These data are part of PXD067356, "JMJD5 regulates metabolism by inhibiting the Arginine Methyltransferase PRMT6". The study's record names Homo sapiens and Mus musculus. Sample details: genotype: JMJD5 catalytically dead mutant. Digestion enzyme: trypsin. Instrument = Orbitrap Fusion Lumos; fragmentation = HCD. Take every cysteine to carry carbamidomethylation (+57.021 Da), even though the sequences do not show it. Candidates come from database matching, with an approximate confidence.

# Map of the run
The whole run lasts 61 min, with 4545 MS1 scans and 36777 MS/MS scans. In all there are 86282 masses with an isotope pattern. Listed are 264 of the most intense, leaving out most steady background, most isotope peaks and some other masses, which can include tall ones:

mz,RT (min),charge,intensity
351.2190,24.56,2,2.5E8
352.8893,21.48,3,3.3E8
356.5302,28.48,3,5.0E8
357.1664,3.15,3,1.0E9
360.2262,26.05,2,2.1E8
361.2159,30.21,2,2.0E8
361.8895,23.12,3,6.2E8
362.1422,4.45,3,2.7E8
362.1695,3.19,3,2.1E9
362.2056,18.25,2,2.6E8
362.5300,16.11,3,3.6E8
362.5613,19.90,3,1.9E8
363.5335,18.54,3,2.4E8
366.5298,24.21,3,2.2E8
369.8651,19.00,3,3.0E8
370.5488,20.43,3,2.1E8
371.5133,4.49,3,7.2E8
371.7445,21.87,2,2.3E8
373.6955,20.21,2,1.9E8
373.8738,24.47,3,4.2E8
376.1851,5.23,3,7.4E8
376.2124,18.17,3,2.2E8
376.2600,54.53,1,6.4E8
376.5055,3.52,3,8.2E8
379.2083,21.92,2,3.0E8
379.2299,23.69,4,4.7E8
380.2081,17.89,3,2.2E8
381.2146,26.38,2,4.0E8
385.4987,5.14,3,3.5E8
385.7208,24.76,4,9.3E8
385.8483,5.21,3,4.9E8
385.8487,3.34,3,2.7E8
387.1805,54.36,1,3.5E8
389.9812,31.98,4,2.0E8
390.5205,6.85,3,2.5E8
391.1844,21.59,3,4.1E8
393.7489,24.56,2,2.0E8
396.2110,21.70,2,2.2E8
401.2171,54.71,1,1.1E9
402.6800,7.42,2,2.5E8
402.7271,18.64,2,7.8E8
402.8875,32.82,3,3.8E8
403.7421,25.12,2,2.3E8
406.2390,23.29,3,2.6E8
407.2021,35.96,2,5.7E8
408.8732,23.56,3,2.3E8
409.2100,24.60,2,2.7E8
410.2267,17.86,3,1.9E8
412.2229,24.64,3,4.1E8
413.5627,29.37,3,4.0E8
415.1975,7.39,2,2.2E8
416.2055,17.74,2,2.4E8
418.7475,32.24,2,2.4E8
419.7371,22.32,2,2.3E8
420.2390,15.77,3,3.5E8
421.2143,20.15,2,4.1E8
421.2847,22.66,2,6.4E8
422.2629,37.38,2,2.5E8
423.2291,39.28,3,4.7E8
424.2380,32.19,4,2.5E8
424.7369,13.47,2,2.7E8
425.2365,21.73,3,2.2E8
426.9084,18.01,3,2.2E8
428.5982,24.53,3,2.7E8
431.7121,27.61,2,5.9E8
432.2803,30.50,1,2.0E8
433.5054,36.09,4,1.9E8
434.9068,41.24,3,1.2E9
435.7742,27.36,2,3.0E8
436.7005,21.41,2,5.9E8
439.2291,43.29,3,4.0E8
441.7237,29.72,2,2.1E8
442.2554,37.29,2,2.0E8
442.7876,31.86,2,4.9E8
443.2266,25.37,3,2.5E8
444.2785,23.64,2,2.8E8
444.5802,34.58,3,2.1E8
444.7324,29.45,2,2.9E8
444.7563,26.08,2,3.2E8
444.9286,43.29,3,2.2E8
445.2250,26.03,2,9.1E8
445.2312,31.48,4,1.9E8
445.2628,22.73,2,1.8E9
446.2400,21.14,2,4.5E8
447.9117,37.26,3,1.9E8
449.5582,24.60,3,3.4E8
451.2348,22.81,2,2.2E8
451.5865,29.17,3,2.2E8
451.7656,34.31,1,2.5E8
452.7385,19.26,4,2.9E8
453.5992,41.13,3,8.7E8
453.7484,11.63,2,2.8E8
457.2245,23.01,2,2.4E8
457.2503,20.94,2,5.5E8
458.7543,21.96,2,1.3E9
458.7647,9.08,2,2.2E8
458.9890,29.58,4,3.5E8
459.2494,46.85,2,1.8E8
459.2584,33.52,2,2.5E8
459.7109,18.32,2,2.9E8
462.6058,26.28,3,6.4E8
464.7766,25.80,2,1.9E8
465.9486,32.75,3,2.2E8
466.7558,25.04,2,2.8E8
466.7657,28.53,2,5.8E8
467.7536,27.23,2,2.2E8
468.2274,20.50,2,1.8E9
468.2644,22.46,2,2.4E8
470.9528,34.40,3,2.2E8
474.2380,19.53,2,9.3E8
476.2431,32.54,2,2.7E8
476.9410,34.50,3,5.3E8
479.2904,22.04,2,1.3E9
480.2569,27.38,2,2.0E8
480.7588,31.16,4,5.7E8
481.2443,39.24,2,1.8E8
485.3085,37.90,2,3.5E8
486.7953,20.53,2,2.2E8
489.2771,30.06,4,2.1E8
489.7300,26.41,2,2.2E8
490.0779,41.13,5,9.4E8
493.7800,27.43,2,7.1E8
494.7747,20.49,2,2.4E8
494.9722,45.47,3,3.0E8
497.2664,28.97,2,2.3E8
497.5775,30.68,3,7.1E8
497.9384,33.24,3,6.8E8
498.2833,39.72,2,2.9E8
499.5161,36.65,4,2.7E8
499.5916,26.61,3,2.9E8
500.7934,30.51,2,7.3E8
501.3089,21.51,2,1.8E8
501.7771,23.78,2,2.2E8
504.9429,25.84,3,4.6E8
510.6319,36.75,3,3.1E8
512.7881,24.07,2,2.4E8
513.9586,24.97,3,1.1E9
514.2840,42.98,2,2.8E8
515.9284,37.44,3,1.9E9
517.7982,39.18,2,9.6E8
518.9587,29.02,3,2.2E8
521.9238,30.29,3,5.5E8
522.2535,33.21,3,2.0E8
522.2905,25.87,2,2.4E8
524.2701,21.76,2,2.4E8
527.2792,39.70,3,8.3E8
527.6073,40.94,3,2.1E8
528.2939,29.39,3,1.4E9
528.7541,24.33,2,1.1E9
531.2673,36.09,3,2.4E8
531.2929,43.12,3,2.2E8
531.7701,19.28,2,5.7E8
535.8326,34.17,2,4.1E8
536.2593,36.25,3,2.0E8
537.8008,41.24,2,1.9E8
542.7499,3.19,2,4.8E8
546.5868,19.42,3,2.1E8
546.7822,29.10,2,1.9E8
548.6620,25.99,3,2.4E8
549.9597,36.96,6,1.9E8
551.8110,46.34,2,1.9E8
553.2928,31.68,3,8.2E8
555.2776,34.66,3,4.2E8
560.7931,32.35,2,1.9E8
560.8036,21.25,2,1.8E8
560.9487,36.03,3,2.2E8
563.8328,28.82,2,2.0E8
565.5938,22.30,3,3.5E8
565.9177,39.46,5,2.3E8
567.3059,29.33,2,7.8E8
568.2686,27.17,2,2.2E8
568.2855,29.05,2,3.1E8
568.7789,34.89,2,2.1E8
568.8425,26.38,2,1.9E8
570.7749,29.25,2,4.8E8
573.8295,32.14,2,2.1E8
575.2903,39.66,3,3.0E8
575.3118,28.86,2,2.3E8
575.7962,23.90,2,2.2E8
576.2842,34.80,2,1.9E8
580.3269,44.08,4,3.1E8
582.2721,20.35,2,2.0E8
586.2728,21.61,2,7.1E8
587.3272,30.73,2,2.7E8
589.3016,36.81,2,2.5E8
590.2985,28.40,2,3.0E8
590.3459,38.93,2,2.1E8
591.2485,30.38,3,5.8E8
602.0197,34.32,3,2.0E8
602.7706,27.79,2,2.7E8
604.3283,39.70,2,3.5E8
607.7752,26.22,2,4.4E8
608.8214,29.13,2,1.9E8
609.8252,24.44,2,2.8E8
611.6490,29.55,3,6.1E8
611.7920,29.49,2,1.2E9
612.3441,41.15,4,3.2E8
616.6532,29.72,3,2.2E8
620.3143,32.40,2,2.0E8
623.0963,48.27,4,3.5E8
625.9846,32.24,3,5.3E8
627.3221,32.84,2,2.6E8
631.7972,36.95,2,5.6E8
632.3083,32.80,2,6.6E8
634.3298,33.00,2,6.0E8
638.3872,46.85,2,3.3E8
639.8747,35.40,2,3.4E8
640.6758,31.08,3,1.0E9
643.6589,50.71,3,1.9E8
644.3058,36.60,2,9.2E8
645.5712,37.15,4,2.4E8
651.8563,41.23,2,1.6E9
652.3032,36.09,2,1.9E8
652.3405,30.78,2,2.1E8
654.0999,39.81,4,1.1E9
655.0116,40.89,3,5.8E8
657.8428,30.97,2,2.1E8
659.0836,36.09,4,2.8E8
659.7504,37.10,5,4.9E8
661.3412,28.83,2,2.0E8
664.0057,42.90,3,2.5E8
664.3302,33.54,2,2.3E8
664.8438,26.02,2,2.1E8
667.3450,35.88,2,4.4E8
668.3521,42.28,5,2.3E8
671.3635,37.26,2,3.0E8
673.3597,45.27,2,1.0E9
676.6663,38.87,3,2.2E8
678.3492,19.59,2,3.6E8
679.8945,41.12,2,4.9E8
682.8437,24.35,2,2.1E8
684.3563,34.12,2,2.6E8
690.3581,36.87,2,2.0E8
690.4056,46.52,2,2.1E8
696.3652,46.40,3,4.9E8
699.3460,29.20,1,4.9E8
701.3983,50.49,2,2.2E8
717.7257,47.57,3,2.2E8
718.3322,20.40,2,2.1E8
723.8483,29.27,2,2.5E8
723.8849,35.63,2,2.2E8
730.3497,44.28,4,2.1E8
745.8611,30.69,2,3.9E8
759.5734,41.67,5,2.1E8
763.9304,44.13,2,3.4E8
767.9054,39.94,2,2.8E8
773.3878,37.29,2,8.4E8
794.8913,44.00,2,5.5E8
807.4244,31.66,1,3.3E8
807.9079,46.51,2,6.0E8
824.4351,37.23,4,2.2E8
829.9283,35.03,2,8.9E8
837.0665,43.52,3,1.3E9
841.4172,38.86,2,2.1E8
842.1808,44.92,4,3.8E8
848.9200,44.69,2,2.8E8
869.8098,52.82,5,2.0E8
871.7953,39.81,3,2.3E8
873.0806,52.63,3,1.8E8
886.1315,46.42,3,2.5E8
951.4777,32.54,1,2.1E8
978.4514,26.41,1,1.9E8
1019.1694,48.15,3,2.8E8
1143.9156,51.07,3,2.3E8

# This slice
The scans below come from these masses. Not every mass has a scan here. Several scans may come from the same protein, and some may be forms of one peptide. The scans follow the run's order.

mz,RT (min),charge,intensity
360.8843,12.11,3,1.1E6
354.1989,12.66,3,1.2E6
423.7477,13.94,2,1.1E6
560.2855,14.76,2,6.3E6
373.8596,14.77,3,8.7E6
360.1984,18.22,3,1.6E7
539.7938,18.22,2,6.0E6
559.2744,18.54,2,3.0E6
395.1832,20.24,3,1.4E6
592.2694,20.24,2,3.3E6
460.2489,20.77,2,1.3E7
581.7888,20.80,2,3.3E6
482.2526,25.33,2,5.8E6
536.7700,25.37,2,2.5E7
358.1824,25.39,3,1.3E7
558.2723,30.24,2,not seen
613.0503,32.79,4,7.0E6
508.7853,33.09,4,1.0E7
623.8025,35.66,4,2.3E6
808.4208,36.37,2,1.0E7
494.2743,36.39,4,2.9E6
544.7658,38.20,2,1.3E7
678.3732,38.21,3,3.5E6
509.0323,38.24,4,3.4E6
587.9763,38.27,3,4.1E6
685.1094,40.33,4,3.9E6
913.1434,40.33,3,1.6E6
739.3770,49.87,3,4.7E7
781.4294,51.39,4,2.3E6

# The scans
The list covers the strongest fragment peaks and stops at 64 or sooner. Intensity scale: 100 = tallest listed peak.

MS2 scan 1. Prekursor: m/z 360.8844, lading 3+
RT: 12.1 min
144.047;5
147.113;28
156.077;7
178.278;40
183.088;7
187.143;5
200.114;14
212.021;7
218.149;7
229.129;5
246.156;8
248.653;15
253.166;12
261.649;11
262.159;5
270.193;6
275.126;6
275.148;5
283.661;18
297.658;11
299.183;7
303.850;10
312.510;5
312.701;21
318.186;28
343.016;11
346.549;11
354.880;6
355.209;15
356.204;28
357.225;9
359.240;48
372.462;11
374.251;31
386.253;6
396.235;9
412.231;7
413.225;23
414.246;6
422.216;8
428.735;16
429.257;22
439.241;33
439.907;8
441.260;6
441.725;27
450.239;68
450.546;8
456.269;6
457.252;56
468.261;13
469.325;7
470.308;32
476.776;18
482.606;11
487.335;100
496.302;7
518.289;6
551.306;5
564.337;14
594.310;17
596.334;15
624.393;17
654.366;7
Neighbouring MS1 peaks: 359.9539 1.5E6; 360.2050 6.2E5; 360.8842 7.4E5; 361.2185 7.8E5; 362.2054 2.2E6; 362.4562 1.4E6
First choice: (carb)-RVGTHIRAK (90%)
Peaks accounted for: [(147.113, "y1"), (200.114, "b1"), (218.149, "y2"), (229.129, "b4++"), (270.193, "internal-IR"), (297.658, "b5++"), (299.183, "b2"), (312.701, "y5++"), (354.880, "parent-H2O+++"), (355.209, "parent-NH3+++"), (356.204, "b3"), (357.225, "y3-NH3"), (374.251, "y3"), (429.257, "a4"), (439.241, "b4-H2O"), (457.252, "b4"), (469.325, "y4-H2O"), (470.308, "y4-NH3"), (487.335, "y4"), (594.310, "b5"), (624.393, "y5")]

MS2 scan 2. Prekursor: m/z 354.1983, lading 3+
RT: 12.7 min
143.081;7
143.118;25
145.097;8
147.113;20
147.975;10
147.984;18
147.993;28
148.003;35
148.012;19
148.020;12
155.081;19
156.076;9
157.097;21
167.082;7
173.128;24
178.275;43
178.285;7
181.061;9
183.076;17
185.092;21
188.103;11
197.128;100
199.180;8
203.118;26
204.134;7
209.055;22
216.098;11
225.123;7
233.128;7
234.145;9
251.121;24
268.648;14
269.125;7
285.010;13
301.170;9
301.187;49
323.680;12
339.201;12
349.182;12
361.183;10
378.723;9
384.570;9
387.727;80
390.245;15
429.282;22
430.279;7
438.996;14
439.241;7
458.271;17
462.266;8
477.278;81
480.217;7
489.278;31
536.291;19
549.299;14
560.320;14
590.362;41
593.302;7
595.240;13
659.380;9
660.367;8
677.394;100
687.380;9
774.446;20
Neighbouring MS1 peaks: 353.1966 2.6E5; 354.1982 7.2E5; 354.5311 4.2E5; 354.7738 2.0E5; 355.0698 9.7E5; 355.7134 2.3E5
First choice: NTAPSLSSRK (90%)
Peaks accounted for: [(147.113, "y1"), (188.103, "a2"), (216.098, "b2"), (269.125, "b3-H2O"), (339.201, "y6++"), (378.723, "y7-H2O++"), (387.727, "y7++"), (390.245, "y3"), (477.278, "y4"), (590.362, "y5"), (659.380, "y6-H2O"), (660.367, "y6-NH3"), (677.394, "y6"), (774.446, "y7")]

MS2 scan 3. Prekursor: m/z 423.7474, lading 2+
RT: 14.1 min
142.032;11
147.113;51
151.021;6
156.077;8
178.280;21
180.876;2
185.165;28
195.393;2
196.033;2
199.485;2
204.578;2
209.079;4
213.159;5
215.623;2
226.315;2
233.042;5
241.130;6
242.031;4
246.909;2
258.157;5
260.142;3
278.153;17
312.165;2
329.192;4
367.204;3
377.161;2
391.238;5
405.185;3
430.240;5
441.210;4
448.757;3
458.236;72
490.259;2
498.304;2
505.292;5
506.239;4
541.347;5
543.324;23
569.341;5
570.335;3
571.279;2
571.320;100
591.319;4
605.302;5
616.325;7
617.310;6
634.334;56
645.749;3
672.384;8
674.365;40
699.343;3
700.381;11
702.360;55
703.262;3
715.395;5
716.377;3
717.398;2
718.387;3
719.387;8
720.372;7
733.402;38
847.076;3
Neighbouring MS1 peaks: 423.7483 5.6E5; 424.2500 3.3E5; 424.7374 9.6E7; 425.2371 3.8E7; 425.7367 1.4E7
First choice: LVERAMK (99%)
Peaks accounted for: [(147.113, "y1"), (185.165, "a2"), (213.159, "b2"), (260.142, "y2-H2O"), (278.153, "y2"), (367.204, "y6++"), (498.304, "b4"), (505.292, "y4"), (541.347, "a5"), (569.341, "b5"), (616.325, "y5-H2O"), (617.310, "y5-NH3"), (634.334, "y5"), (672.384, "a6"), (700.381, "b6"), (715.395, "y6-H2O"), (716.377, "y6-NH3"), (733.402, "y6")]
Probably co-isolated: TRAELMK (2+, m/z 424.74): b2 258.157, b3 329.192, y3 391.238, b4 458.236, b5 571.320, y5 591.319, b6 702.360

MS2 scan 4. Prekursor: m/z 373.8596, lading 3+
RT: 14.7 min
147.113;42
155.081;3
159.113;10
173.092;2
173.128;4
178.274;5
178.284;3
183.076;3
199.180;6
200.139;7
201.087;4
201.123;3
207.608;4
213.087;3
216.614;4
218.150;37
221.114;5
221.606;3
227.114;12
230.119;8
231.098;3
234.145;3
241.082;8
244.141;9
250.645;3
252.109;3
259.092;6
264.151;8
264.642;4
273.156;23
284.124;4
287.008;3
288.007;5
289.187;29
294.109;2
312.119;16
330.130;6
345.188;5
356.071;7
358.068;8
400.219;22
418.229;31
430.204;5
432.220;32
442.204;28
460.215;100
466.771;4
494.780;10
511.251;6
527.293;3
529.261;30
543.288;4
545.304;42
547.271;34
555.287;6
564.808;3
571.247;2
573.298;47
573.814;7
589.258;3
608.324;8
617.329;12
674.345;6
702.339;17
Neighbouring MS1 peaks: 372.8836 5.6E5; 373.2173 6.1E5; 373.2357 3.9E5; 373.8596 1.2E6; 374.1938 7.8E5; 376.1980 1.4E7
First choice: SRESLEEAAK (99%)
Peaks accounted for: [(147.113, "y1"), (173.092, "internal-EA-CO"), (183.076, "internal-EA-H2O"), (200.139, "y2-H2O"), (201.087, "internal-EA"), (201.123, "y2-NH3"), (218.150, "y2"), (221.606, "b4-H2O++"), (227.114, "b2-NH3"), (231.098, "internal-EE-CO"), (241.082, "internal-EE-H2O"), (244.141, "b2"), (259.092, "internal-EE"), (289.187, "y3"), (312.119, "internal-EEA-H2O"), (330.130, "internal-EEA"), (345.188, "a3"), (400.219, "y4-H2O"), (418.229, "y4"), (430.204, "y8-NH3++"), (432.220, "a4"), (442.204, "b4-H2O"), (460.215, "b4"), (529.261, "y5-H2O"), (545.304, "a5"), (547.271, "y5"), (555.287, "b5-H2O"), (573.298, "b5"), (674.345, "a6"), (702.339, "b6")]

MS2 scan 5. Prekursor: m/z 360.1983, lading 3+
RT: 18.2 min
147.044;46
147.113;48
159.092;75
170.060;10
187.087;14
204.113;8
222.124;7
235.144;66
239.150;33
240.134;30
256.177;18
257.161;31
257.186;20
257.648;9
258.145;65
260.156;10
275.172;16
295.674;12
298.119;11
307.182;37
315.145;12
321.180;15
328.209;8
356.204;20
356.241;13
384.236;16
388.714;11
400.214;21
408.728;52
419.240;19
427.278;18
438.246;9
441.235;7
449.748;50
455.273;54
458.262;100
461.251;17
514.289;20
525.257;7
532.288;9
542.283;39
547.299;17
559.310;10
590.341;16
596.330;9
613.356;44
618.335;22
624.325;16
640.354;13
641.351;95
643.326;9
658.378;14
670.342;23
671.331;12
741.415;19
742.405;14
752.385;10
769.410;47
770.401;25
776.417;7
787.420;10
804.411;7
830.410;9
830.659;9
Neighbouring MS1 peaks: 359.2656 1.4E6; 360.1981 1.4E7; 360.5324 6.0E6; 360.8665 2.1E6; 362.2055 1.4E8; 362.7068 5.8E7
First choice: YVRQAWQK (99%)
Peaks accounted for: [(147.113, "y1"), (159.092, "immonium W"), (235.144, "a2"), (257.161, "y2-H2O"), (258.145, "y2-NH3"), (275.172, "y2"), (356.204, "internal-RQA"), (384.236, "internal-VRQ"), (400.214, "y6-NH3++"), (408.728, "y6++"), (419.240, "b3"), (449.748, "y7-NH3++"), (455.273, "internal-VRQA"), (458.262, "y7++"), (461.251, "y3"), (532.288, "y4"), (542.283, "internal-RQAW"), (547.299, "b4"), (590.341, "a5"), (618.335, "b5"), (643.326, "y5-NH3"), (776.417, "a6"), (804.411, "b6")]

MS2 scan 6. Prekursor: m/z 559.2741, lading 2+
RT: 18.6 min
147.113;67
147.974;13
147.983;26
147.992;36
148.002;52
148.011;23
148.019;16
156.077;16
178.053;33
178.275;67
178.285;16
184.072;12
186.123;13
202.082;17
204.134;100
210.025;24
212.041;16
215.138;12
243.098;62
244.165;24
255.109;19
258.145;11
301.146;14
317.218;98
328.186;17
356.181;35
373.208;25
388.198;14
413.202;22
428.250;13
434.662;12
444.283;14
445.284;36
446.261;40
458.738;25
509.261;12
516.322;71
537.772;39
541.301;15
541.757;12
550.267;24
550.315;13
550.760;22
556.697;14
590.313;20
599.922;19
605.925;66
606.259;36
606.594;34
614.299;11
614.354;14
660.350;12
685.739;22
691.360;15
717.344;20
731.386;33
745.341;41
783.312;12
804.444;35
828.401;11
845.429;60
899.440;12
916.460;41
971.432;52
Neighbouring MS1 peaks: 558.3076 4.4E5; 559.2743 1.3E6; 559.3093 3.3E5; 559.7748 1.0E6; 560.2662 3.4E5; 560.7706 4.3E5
First choice: (carb)-GTANARMPEK (80%)
Peaks accounted for: [(147.113, "y1"), (184.072, "b2-H2O"), (202.082, "b2"), (255.109, "b3-H2O"), (258.145, "y2-H2O"), (356.181, "y3-NH3"), (373.208, "y3"), (458.738, "y8++"), (509.261, "y9++"), (550.267, "parent-H2O++"), (550.760, "parent-NH3++"), (614.299, "b6"), (660.350, "y5"), (717.344, "a7"), (731.386, "y6"), (745.341, "b7"), (828.401, "y7-NH3"), (845.429, "y7"), (899.440, "y8-NH3"), (916.460, "y8"), (971.432, "b9")]

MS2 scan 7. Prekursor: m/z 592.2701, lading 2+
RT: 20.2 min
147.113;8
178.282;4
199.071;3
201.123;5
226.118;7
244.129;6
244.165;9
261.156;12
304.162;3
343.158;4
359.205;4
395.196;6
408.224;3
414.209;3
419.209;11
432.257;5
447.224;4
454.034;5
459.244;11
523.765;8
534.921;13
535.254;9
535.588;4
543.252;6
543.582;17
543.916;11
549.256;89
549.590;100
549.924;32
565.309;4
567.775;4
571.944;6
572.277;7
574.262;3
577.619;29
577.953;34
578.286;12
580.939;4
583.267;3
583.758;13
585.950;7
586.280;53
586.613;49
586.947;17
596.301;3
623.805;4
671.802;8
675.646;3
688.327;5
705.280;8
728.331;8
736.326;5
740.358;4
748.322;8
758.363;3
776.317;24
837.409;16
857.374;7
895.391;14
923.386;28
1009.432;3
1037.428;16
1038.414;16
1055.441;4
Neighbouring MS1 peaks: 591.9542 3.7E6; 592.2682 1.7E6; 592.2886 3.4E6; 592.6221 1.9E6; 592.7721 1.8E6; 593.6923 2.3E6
First choice: RAGEMCAFNK (99%)
Peaks accounted for: [(147.113, "y1"), (244.129, "y2-NH3"), (261.156, "y2"), (408.224, "y3"), (414.209, "b4"), (583.267, "parent-H2O++"), (583.758, "parent-NH3++"), (705.280, "b6"), (748.322, "a7"), (776.317, "b7"), (895.391, "a8"), (923.386, "b8"), (1009.432, "y9-H2O"), (1037.428, "b9")]

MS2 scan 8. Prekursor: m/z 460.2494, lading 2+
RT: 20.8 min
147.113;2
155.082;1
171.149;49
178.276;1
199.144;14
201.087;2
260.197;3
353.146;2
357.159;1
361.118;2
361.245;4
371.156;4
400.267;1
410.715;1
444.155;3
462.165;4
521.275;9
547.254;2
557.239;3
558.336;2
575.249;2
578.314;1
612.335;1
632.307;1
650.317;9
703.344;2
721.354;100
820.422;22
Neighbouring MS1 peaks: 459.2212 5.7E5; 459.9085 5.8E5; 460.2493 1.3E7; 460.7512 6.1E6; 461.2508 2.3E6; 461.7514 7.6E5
First choice: VVAECTLK (99%)
Peaks accounted for: [(147.113, "y1"), (171.149, "a2"), (199.144, "b2"), (201.087, "internal-AE"), (260.197, "y2"), (361.118, "internal-AEC"), (361.245, "y3"), (410.715, "y7++"), (462.165, "internal-AECT"), (521.275, "y4"), (632.307, "y5-H2O"), (650.317, "y5"), (703.344, "y6-H2O"), (721.354, "y6"), (820.422, "y7")]

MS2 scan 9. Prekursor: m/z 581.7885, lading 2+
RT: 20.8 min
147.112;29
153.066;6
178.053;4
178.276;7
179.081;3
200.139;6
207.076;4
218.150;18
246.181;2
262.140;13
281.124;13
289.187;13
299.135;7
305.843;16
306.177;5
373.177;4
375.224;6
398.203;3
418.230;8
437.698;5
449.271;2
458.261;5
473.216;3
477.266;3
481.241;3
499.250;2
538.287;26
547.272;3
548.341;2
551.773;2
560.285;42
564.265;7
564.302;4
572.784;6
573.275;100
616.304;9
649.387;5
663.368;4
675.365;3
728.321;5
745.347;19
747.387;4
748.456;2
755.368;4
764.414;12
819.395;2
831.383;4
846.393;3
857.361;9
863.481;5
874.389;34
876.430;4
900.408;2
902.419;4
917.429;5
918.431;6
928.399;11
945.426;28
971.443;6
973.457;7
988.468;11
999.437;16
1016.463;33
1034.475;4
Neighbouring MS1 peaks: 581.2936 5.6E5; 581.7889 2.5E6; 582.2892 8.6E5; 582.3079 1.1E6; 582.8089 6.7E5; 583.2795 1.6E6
Against scan 4, this peptide measures about 43.01 Da heavier. Recurring here: scan 4's y1, y2, y3, y4 and y5. Moved by the same mass: that scan's b5 to 616.304, b6 to 745.347.
First choice: (carb)-SRESLEEAAK (85%)
Peaks accounted for: [(147.112, "y1"), (200.139, "y2-H2O"), (218.150, "y2"), (289.187, "y3"), (373.177, "b6++"), (418.230, "y4"), (437.698, "b7++"), (473.216, "b8++"), (547.272, "y5"), (572.784, "parent-H2O++"), (573.275, "parent-NH3++"), (616.304, "b5"), (728.321, "b6-NH3"), (745.347, "b6"), (747.387, "y7"), (846.393, "a7"), (857.361, "b7-NH3"), (874.389, "b7"), (876.430, "y8"), (917.429, "a8"), (918.431, "a8 isotope"), (928.399, "b8-NH3"), (945.426, "b8"), (988.468, "a9"), (999.437, "b9-NH3"), (1016.463, "b9")]

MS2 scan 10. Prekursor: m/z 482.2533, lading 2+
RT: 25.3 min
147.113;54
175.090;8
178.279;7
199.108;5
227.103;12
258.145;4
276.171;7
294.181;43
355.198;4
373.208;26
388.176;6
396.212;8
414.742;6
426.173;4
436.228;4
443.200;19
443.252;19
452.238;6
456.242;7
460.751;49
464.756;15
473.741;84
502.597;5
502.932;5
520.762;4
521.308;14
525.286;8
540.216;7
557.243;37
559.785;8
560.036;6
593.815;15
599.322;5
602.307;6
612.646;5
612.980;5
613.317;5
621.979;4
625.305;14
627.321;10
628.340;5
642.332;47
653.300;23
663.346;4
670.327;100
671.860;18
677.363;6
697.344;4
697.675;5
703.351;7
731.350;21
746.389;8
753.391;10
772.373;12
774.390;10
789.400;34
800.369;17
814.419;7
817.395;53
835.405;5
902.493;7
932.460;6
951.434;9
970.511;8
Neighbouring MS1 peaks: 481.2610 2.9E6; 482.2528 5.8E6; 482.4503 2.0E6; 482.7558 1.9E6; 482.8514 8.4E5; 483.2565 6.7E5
First choice: (carb)-RQDGGLFK (85%)
Peaks accounted for: [(147.113, "y1"), (276.171, "y2-H2O"), (294.181, "y2"), (426.173, "b3-NH3"), (443.200, "b3"), (473.741, "parent-NH3++"), (521.308, "y5"), (540.216, "b5-NH3"), (557.243, "b5"), (642.332, "a6"), (653.300, "b6-NH3"), (670.327, "b6"), (746.389, "y7-H2O"), (789.400, "a7"), (800.369, "b7-NH3"), (817.395, "b7")]

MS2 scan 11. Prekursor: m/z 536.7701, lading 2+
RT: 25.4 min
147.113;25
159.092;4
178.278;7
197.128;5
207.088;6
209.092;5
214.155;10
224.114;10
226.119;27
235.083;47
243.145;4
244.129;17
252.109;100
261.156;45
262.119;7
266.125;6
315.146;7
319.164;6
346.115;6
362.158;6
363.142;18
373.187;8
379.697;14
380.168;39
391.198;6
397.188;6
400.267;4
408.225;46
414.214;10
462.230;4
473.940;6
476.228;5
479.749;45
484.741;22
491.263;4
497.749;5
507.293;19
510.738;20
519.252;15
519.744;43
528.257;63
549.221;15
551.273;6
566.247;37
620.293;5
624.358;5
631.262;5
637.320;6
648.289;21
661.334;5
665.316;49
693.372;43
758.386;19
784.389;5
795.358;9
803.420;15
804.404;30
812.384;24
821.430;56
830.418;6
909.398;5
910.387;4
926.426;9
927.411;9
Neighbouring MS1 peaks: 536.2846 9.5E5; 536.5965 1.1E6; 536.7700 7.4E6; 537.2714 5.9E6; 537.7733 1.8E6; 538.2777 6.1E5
First choice: NHQWVFNK (99%)
Peaks accounted for: [(147.113, "y1"), (159.092, "immonium W"), (224.114, "a2"), (235.083, "b2-NH3"), (243.145, "y2-H2O"), (244.129, "y2-NH3"), (252.109, "b2"), (261.156, "y2"), (262.119, "internal-FN"), (266.125, "internal-HQ"), (315.146, "internal-QW"), (362.158, "b3-H2O"), (363.142, "b3-NH3"), (380.168, "b3"), (391.198, "y3-NH3"), (408.225, "y3"), (414.214, "internal-QWV"), (479.749, "y7++"), (507.293, "y4"), (528.257, "parent-NH3++"), (549.221, "b4-NH3"), (551.273, "internal-HQWV"), (566.247, "b4"), (637.320, "a5"), (648.289, "b5-NH3"), (665.316, "b5"), (693.372, "y5"), (784.389, "a6"), (795.358, "b6-NH3"), (804.404, "y6-NH3"), (812.384, "b6"), (821.430, "y6"), (909.398, "b7-NH3"), (926.426, "b7")]

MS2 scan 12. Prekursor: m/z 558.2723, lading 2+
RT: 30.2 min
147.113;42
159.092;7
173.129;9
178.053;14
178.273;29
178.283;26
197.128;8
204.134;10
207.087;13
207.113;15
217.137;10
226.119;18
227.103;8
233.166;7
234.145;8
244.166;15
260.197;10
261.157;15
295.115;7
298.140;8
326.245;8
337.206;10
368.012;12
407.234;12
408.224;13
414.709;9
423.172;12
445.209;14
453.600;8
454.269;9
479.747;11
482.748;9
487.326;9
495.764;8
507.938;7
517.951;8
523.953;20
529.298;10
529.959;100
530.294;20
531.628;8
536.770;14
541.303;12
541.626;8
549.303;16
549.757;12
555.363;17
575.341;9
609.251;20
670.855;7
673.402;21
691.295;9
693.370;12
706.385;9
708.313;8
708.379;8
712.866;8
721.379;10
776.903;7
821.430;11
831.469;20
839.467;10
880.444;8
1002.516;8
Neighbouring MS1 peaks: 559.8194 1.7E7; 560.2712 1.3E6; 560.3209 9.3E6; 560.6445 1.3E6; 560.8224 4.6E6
Against scan 11, the neutral mass is about 43.00 Da heavier. Shared peaks include that scan's y1, y2, y3, y5, y6 and y7++. Moved by the same mass: that scan's b2 to 295.115, b3 to 423.172, b4 to 609.251, b5 to 708.313.
First choice: (carb)-NHQWVFNK (90%)
Peaks accounted for: [(147.113, "y1"), (159.092, "immonium W"), (261.157, "y2"), (295.115, "b2"), (408.224, "y3"), (423.172, "b3"), (479.747, "y7++"), (549.757, "parent-NH3++"), (609.251, "b4"), (691.295, "b5-NH3"), (693.370, "y5"), (708.313, "b5"), (821.430, "y6")]

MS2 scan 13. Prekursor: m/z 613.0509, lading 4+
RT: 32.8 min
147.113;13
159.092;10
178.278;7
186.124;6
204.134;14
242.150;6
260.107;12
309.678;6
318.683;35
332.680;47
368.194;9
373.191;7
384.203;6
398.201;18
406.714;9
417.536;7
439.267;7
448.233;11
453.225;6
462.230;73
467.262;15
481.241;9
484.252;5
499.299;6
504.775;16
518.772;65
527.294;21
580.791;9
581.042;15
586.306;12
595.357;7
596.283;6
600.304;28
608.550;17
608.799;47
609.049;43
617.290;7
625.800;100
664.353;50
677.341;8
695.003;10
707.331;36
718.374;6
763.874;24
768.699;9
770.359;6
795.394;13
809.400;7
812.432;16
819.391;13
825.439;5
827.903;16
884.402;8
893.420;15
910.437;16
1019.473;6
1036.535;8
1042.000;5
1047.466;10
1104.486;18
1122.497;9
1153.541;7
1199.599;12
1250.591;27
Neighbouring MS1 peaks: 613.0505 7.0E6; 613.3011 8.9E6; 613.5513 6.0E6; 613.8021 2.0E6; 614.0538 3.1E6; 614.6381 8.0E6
First choice: ERQLHMQLYPGWSARDNYGK (99%)
Peaks accounted for: [(147.113, "y1"), (159.092, "immonium W"), (186.124, "y2-H2O"), (204.134, "y2"), (242.150, "internal-QL"), (260.107, "internal-MQ"), (332.680, "b5++"), (373.191, "internal-MQL"), (398.201, "b6++"), (417.536, "y11+++"), (453.225, "b7-H2O++"), (462.230, "b7++"), (481.241, "y4"), (499.299, "a4"), (518.772, "b8++"), (527.294, "b4"), (580.791, "y19++++"), (581.042, "y19++++ isotope"), (600.304, "b9++"), (608.550, "parent-H2O++++"), (608.799, "parent-NH3++++"), (609.049, "parent-NH3++++ isotope"), (617.290, "y11-NH3++"), (625.800, "y11++"), (664.353, "b5"), (677.341, "b11++"), (695.003, "b17+++"), (707.331, "y12++"), (763.874, "y13++"), (795.394, "b6"), (819.391, "y14-NH3++"), (827.903, "y14++"), (893.420, "y15++"), (910.437, "y8"), (1036.535, "b8"), (1042.000, "b17++"), (1153.541, "y10"), (1199.599, "b9"), (1250.591, "y11")]

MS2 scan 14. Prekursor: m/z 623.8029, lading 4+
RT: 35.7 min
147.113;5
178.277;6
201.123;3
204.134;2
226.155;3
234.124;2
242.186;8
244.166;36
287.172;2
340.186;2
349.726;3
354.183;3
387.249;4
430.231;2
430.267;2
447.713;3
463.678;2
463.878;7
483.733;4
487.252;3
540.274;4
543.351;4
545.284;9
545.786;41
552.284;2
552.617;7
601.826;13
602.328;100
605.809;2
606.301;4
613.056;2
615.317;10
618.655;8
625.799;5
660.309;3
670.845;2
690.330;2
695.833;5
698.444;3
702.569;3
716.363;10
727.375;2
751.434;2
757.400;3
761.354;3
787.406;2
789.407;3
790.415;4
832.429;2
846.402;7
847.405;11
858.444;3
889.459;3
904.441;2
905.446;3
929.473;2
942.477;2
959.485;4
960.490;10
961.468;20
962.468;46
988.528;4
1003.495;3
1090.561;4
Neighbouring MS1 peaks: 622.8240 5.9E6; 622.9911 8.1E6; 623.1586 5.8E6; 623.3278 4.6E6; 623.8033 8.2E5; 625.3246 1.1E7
First choice: no peptide assigned

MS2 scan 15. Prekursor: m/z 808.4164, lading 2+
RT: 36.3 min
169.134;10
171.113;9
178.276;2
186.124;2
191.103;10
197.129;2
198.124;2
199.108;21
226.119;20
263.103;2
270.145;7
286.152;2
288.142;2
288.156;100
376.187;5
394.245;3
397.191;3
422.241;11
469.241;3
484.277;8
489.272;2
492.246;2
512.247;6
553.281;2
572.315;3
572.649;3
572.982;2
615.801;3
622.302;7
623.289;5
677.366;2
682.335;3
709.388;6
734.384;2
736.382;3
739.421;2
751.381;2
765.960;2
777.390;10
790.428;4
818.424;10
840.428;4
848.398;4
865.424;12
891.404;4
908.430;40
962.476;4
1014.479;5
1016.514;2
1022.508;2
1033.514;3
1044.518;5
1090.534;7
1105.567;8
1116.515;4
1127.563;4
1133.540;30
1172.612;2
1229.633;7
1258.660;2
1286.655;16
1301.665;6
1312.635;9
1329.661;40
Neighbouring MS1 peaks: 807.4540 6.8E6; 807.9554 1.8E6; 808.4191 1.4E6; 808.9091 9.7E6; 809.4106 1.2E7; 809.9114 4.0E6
First choice: FDLLICDEGHRLK (90%)
Peaks accounted for: [(263.103, "b2"), (376.187, "b3"), (489.272, "b4"), (677.366, "y11++"), (739.421, "y6"), (1014.479, "y8"), (1127.563, "y9")]

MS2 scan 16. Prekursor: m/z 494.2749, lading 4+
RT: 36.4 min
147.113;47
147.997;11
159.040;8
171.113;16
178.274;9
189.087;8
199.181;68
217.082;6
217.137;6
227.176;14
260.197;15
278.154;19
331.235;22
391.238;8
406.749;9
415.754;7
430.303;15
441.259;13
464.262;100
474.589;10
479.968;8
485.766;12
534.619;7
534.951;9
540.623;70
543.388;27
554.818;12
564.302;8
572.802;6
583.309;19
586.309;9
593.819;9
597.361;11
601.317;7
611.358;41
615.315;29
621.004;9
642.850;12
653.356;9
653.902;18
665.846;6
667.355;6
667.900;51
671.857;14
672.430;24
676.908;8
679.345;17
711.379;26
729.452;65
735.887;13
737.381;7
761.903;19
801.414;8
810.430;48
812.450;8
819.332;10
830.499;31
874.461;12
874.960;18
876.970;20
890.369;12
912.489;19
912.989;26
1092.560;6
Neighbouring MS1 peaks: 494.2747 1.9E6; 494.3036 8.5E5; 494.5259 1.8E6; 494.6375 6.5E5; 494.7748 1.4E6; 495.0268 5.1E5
First choice: LLGAPTHILRDCVHIMK (99%)
Peaks accounted for: [(147.113, "y1"), (199.181, "a2"), (227.176, "b2"), (278.154, "y2"), (391.238, "y3"), (474.589, "y11+++"), (540.623, "y13+++"), (564.302, "y14+++"), (583.309, "y15+++"), (586.309, "y9++"), (621.004, "y16+++"), (642.850, "y10++"), (665.846, "b12-NH3++"), (711.379, "y11++"), (761.903, "y12++"), (810.430, "y13++"), (874.461, "y15++"), (874.960, "y15++ isotope")]

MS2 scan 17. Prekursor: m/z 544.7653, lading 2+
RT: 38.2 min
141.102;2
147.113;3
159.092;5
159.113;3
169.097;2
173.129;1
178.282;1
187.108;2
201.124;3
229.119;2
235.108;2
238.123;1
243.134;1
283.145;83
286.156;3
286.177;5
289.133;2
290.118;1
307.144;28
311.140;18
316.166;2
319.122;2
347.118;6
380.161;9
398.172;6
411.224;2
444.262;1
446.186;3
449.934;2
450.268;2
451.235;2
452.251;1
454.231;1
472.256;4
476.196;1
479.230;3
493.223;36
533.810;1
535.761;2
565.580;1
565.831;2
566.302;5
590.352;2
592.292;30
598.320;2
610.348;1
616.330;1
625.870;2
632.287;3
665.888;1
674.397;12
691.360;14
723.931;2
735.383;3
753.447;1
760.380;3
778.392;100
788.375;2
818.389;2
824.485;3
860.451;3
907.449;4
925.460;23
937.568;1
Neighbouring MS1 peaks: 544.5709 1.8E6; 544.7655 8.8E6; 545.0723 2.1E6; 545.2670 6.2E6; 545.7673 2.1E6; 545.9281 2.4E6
First choice: YFSVVWCK (99%)
Peaks accounted for: [(147.113, "y1"), (159.092, "immonium W"), (159.113, "internal-SV-CO"), (169.097, "internal-SV-H2O"), (187.108, "internal-SV"), (235.108, "internal-FS"), (283.145, "a2"), (286.156, "internal-VW"), (286.177, "internal-SVV"), (289.133, "y2-H2O"), (290.118, "y2-NH3"), (307.144, "y2"), (311.140, "b2"), (319.122, "internal-WC-CO"), (347.118, "internal-WC"), (380.161, "b3-H2O"), (398.172, "b3"), (446.186, "internal-VWC"), (454.231, "y7-H2O++"), (472.256, "internal-SVVW"), (476.196, "y3-NH3"), (479.230, "b4-H2O"), (493.223, "y3"), (535.761, "parent-H2O++"), (592.292, "y4"), (691.360, "y5"), (760.380, "y6-H2O"), (778.392, "y6"), (907.449, "y7-H2O"), (925.460, "y7")]

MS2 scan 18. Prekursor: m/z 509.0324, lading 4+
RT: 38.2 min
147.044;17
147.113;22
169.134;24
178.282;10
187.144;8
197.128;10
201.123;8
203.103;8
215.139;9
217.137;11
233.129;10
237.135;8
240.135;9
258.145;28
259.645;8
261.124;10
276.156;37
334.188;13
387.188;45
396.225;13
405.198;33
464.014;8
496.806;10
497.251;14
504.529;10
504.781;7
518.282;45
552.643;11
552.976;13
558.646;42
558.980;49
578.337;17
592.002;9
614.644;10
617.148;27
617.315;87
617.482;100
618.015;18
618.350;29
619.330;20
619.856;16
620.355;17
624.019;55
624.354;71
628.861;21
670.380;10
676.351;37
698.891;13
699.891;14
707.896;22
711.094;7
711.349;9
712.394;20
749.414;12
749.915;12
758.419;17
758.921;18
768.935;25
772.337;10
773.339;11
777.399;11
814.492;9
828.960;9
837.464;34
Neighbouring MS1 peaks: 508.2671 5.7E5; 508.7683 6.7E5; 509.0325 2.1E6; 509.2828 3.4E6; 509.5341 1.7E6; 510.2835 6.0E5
First choice: YPVHIYRLLTTGTIEEK (99%)
Peaks accounted for: [(147.113, "y1"), (169.134, "internal-PV-CO"), (187.144, "internal-LT-CO"), (197.128, "internal-PV"), (203.103, "y3++"), (215.139, "internal-LT"), (233.129, "a2"), (237.135, "internal-VH"), (258.145, "y2-H2O"), (259.645, "y4++"), (261.124, "b2"), (276.156, "y2"), (334.188, "internal-PVH"), (387.188, "y3-H2O"), (405.198, "y3"), (497.251, "b4"), (504.529, "parent-H2O++++"), (504.781, "parent-NH3++++"), (518.282, "y4"), (558.646, "y14+++"), (558.980, "y14+++ isotope"), (578.337, "b9++"), (619.330, "y5"), (619.856, "b10-H2O++"), (620.355, "b10-H2O++ isotope"), (624.019, "y16+++"), (624.354, "y16+++ isotope"), (628.861, "b10++"), (670.380, "b11-H2O++"), (676.351, "y6"), (698.891, "b12-H2O++"), (707.896, "b12++"), (712.394, "y12++"), (749.414, "b13-H2O++"), (749.915, "b13-H2O++ isotope"), (758.419, "b13++"), (758.921, "b13++ isotope"), (768.935, "y13++"), (777.399, "y7"), (837.464, "y14++")]

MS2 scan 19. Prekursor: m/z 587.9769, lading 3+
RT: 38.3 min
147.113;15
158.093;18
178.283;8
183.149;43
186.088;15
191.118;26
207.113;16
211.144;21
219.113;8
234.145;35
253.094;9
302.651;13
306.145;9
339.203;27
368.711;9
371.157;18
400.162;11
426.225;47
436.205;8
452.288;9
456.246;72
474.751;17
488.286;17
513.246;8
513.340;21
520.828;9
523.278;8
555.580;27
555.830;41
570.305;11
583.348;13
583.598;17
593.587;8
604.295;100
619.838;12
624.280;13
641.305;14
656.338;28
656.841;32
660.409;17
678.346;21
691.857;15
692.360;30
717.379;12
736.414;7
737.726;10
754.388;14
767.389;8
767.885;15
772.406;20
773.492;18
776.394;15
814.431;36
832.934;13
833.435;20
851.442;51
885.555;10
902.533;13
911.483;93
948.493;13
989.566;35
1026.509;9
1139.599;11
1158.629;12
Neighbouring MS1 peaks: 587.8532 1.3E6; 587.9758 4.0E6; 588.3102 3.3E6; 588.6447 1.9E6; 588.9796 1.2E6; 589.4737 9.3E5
First choice: PLQIFHDPPLPASDSK (99%)
Peaks accounted for: [(147.113, "y1"), (183.149, "a2"), (211.144, "b2"), (234.145, "y2"), (253.094, "internal-HD"), (302.651, "y6++"), (339.203, "b3"), (368.711, "b6++"), (371.157, "internal-PASD"), (400.162, "internal-FHD"), (426.225, "b7++"), (436.205, "y4"), (452.288, "b4"), (456.246, "y9++"), (474.751, "b8++"), (513.246, "internal-IFHD"), (523.278, "b9++"), (604.295, "y6"), (619.838, "b11-NH3++"), (717.379, "y7"), (736.414, "b6"), (767.389, "y14-H2O++"), (767.885, "y14-NH3++"), (776.394, "y14++"), (814.431, "y8"), (832.934, "y15++"), (833.435, "b7-H2O"), (851.442, "b7"), (911.483, "y9"), (948.493, "b8"), (1026.509, "y10"), (1158.629, "b10")]

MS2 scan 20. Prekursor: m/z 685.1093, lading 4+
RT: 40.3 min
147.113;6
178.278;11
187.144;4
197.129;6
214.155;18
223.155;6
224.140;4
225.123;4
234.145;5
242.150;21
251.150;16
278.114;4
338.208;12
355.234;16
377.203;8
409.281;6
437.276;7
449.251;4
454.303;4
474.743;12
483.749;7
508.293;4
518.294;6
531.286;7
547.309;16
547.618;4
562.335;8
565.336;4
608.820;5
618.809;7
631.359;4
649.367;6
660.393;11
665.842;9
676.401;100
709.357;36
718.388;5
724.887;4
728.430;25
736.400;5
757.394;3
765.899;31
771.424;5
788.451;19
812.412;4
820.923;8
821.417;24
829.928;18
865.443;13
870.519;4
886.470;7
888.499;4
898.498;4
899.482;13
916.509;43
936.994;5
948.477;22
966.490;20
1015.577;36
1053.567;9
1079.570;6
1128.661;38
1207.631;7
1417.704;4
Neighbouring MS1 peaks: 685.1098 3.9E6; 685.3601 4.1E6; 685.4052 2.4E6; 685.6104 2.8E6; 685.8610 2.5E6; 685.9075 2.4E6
First choice: HLPTISSETLQLSNYSTHPIGNLSK (99%)
Peaks accounted for: [(147.113, "y1"), (223.155, "a2"), (234.145, "y2"), (251.150, "b2"), (278.114, "internal-NY"), (449.251, "b4"), (474.743, "b9-H2O++"), (483.749, "b9++"), (518.294, "y5"), (531.286, "b10-H2O++"), (562.335, "b5"), (608.820, "y11++"), (631.359, "b6-H2O"), (649.367, "b6"), (665.842, "y12++"), (709.357, "y13++"), (718.388, "b7-H2O"), (728.430, "y7"), (736.400, "b7"), (765.899, "y14++"), (820.923, "y15-H2O++"), (821.417, "y15-NH3++"), (829.928, "y15++"), (865.443, "b8"), (886.470, "y16++"), (936.994, "y17++"), (948.477, "b9-H2O"), (966.490, "b9"), (1053.567, "y10"), (1079.570, "b10"), (1207.631, "b11"), (1417.704, "y13")]
Probably co-isolated: QLLVQQLGLTEK (2+, m/z 685.41): b2 242.150, b3 355.234, y3 377.203, b4 454.303, y5 547.309, y6 660.393, y7 788.451, y8 916.509, y9 1015.577, y10 1128.661

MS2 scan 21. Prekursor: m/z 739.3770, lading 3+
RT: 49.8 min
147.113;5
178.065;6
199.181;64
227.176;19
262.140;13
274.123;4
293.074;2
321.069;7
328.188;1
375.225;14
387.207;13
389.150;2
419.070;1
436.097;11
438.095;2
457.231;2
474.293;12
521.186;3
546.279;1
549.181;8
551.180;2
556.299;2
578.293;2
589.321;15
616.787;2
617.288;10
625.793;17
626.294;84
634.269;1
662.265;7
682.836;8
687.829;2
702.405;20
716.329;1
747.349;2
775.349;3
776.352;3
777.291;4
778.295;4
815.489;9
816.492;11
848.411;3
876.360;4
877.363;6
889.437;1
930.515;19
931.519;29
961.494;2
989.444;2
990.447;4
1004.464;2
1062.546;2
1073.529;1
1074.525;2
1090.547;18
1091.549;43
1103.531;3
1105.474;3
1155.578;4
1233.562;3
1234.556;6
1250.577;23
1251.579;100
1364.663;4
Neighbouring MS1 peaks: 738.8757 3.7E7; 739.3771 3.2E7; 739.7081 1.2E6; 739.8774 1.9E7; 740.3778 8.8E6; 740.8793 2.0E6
First choice: none found
Some peaks fit a peptide that may have been co-isolated: LICCDILDVLDK (2+, m/z 738.88): y1 147.113, b2 227.176, y2 262.140, y3 375.225, b3 387.207, y4 474.293, y5 589.321, b5 662.265, y6 702.405, b6 775.349, y7 815.489, y8 930.515, y9 1090.547, y10 1250.577

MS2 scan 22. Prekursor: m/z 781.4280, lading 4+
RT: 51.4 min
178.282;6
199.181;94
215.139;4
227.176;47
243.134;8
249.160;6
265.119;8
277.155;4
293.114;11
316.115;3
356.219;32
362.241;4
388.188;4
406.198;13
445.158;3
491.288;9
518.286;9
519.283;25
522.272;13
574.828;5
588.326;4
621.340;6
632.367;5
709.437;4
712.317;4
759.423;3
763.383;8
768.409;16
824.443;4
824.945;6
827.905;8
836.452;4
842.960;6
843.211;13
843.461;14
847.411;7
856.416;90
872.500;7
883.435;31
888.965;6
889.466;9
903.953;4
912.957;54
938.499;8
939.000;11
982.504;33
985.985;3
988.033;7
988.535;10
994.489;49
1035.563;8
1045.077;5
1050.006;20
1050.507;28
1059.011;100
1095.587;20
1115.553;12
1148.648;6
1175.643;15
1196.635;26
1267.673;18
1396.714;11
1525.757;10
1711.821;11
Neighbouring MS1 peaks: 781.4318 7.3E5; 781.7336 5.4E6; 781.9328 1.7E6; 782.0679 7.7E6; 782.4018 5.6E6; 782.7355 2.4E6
First choice: LTRLPQYYIVVEMLEVPNKPTQLSYK (90%)
Peaks accounted for: [(215.139, "b2"), (518.286, "b8++"), (574.828, "b9++"), (588.326, "y10++"), (709.437, "b6"), (824.443, "y14++"), (824.945, "y14++ isotope"), (836.452, "y7"), (872.500, "b7"), (888.965, "y15++"), (889.466, "y15++ isotope"), (938.499, "y16++"), (939.000, "y16++ isotope"), (988.033, "y17++"), (988.535, "y17++ isotope"), (1035.563, "b8"), (1148.648, "b9"), (1175.643, "y10")]

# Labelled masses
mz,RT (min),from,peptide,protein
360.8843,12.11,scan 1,(carb)-RVGTHIRAK,RPL36
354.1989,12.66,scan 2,NTAPSLSSRK,CDYL (or a close relative)
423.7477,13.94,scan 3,LVERAMK,MED14
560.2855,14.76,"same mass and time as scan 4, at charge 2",SRESLEEAAK,TCF7L2
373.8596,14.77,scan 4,SRESLEEAAK,TCF7L2
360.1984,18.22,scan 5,YVRQAWQK,RPL14
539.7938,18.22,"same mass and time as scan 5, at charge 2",YVRQAWQK,RPL14
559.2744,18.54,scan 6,(carb)-GTANARMPEK (uncertain),"RPL19, if the peptide is right"
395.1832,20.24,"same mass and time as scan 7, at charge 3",RAGEMCAFNK,MED14
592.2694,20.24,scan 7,RAGEMCAFNK,MED14
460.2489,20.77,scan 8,VVAECTLK,TCF7L2 (or a close relative)
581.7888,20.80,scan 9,(carb)-SRESLEEAAK,TCF7L2
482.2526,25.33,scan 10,(carb)-RQDGGLFK,TCF7L2
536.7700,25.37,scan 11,NHQWVFNK,RAD54B
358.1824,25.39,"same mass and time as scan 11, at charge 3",NHQWVFNK,RAD54B
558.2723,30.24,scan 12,(carb)-NHQWVFNK,RAD54B
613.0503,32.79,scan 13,ERQLHMQLYPGWSARDNYGK,TCF7L2 (or a close relative)
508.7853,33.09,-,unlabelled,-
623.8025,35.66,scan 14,unlabelled,-
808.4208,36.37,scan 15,FDLLICDEGHRLK,RAD54B
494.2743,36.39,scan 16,LLGAPTHILRDCVHIMK,MED14
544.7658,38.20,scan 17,YFSVVWCK,RAD54B
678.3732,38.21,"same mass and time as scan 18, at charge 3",YPVHIYRLLTTGTIEEK,RAD54B
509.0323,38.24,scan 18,YPVHIYRLLTTGTIEEK,RAD54B
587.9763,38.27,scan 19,PLQIFHDPPLPASDSK,MED14
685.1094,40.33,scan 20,HLPTISSETLQLSNYSTHPIGNLSK,MED14
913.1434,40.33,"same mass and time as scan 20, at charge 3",HLPTISSETLQLSNYSTHPIGNLSK,MED14
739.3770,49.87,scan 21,unlabelled,-
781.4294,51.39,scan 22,LTRLPQYYIVVEMLEVPNKPTQLSYK,MED14

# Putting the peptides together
- Scans 3, 7, 16, 19, 20 and 22: 6 peptides of Mediator of RNA polymerase II transcription subunit 14 (MED14, O60244). These scans cover residues 369-391, 511-535, 542-567, 630-639 and 1305-1321 of its 1454 residues.
- Scans 4, 8, 9, 10 and 13: 4 peptides of Transcription factor 7-like 2 (TCF7L2, Q9NQB0). These scans cover residues 79-96, 368-375 and 406-425 of its 619 residues. 2 of the peptides could also come from a close relative.
- Scans 11, 12, 15, 17 and 18: 4 peptides of DNA repair and recombination protein RAD54B (RAD54B, Q9Y620). These scans cover residues 125-132, 271-278, 425-437 and 761-777 of its 910 residues.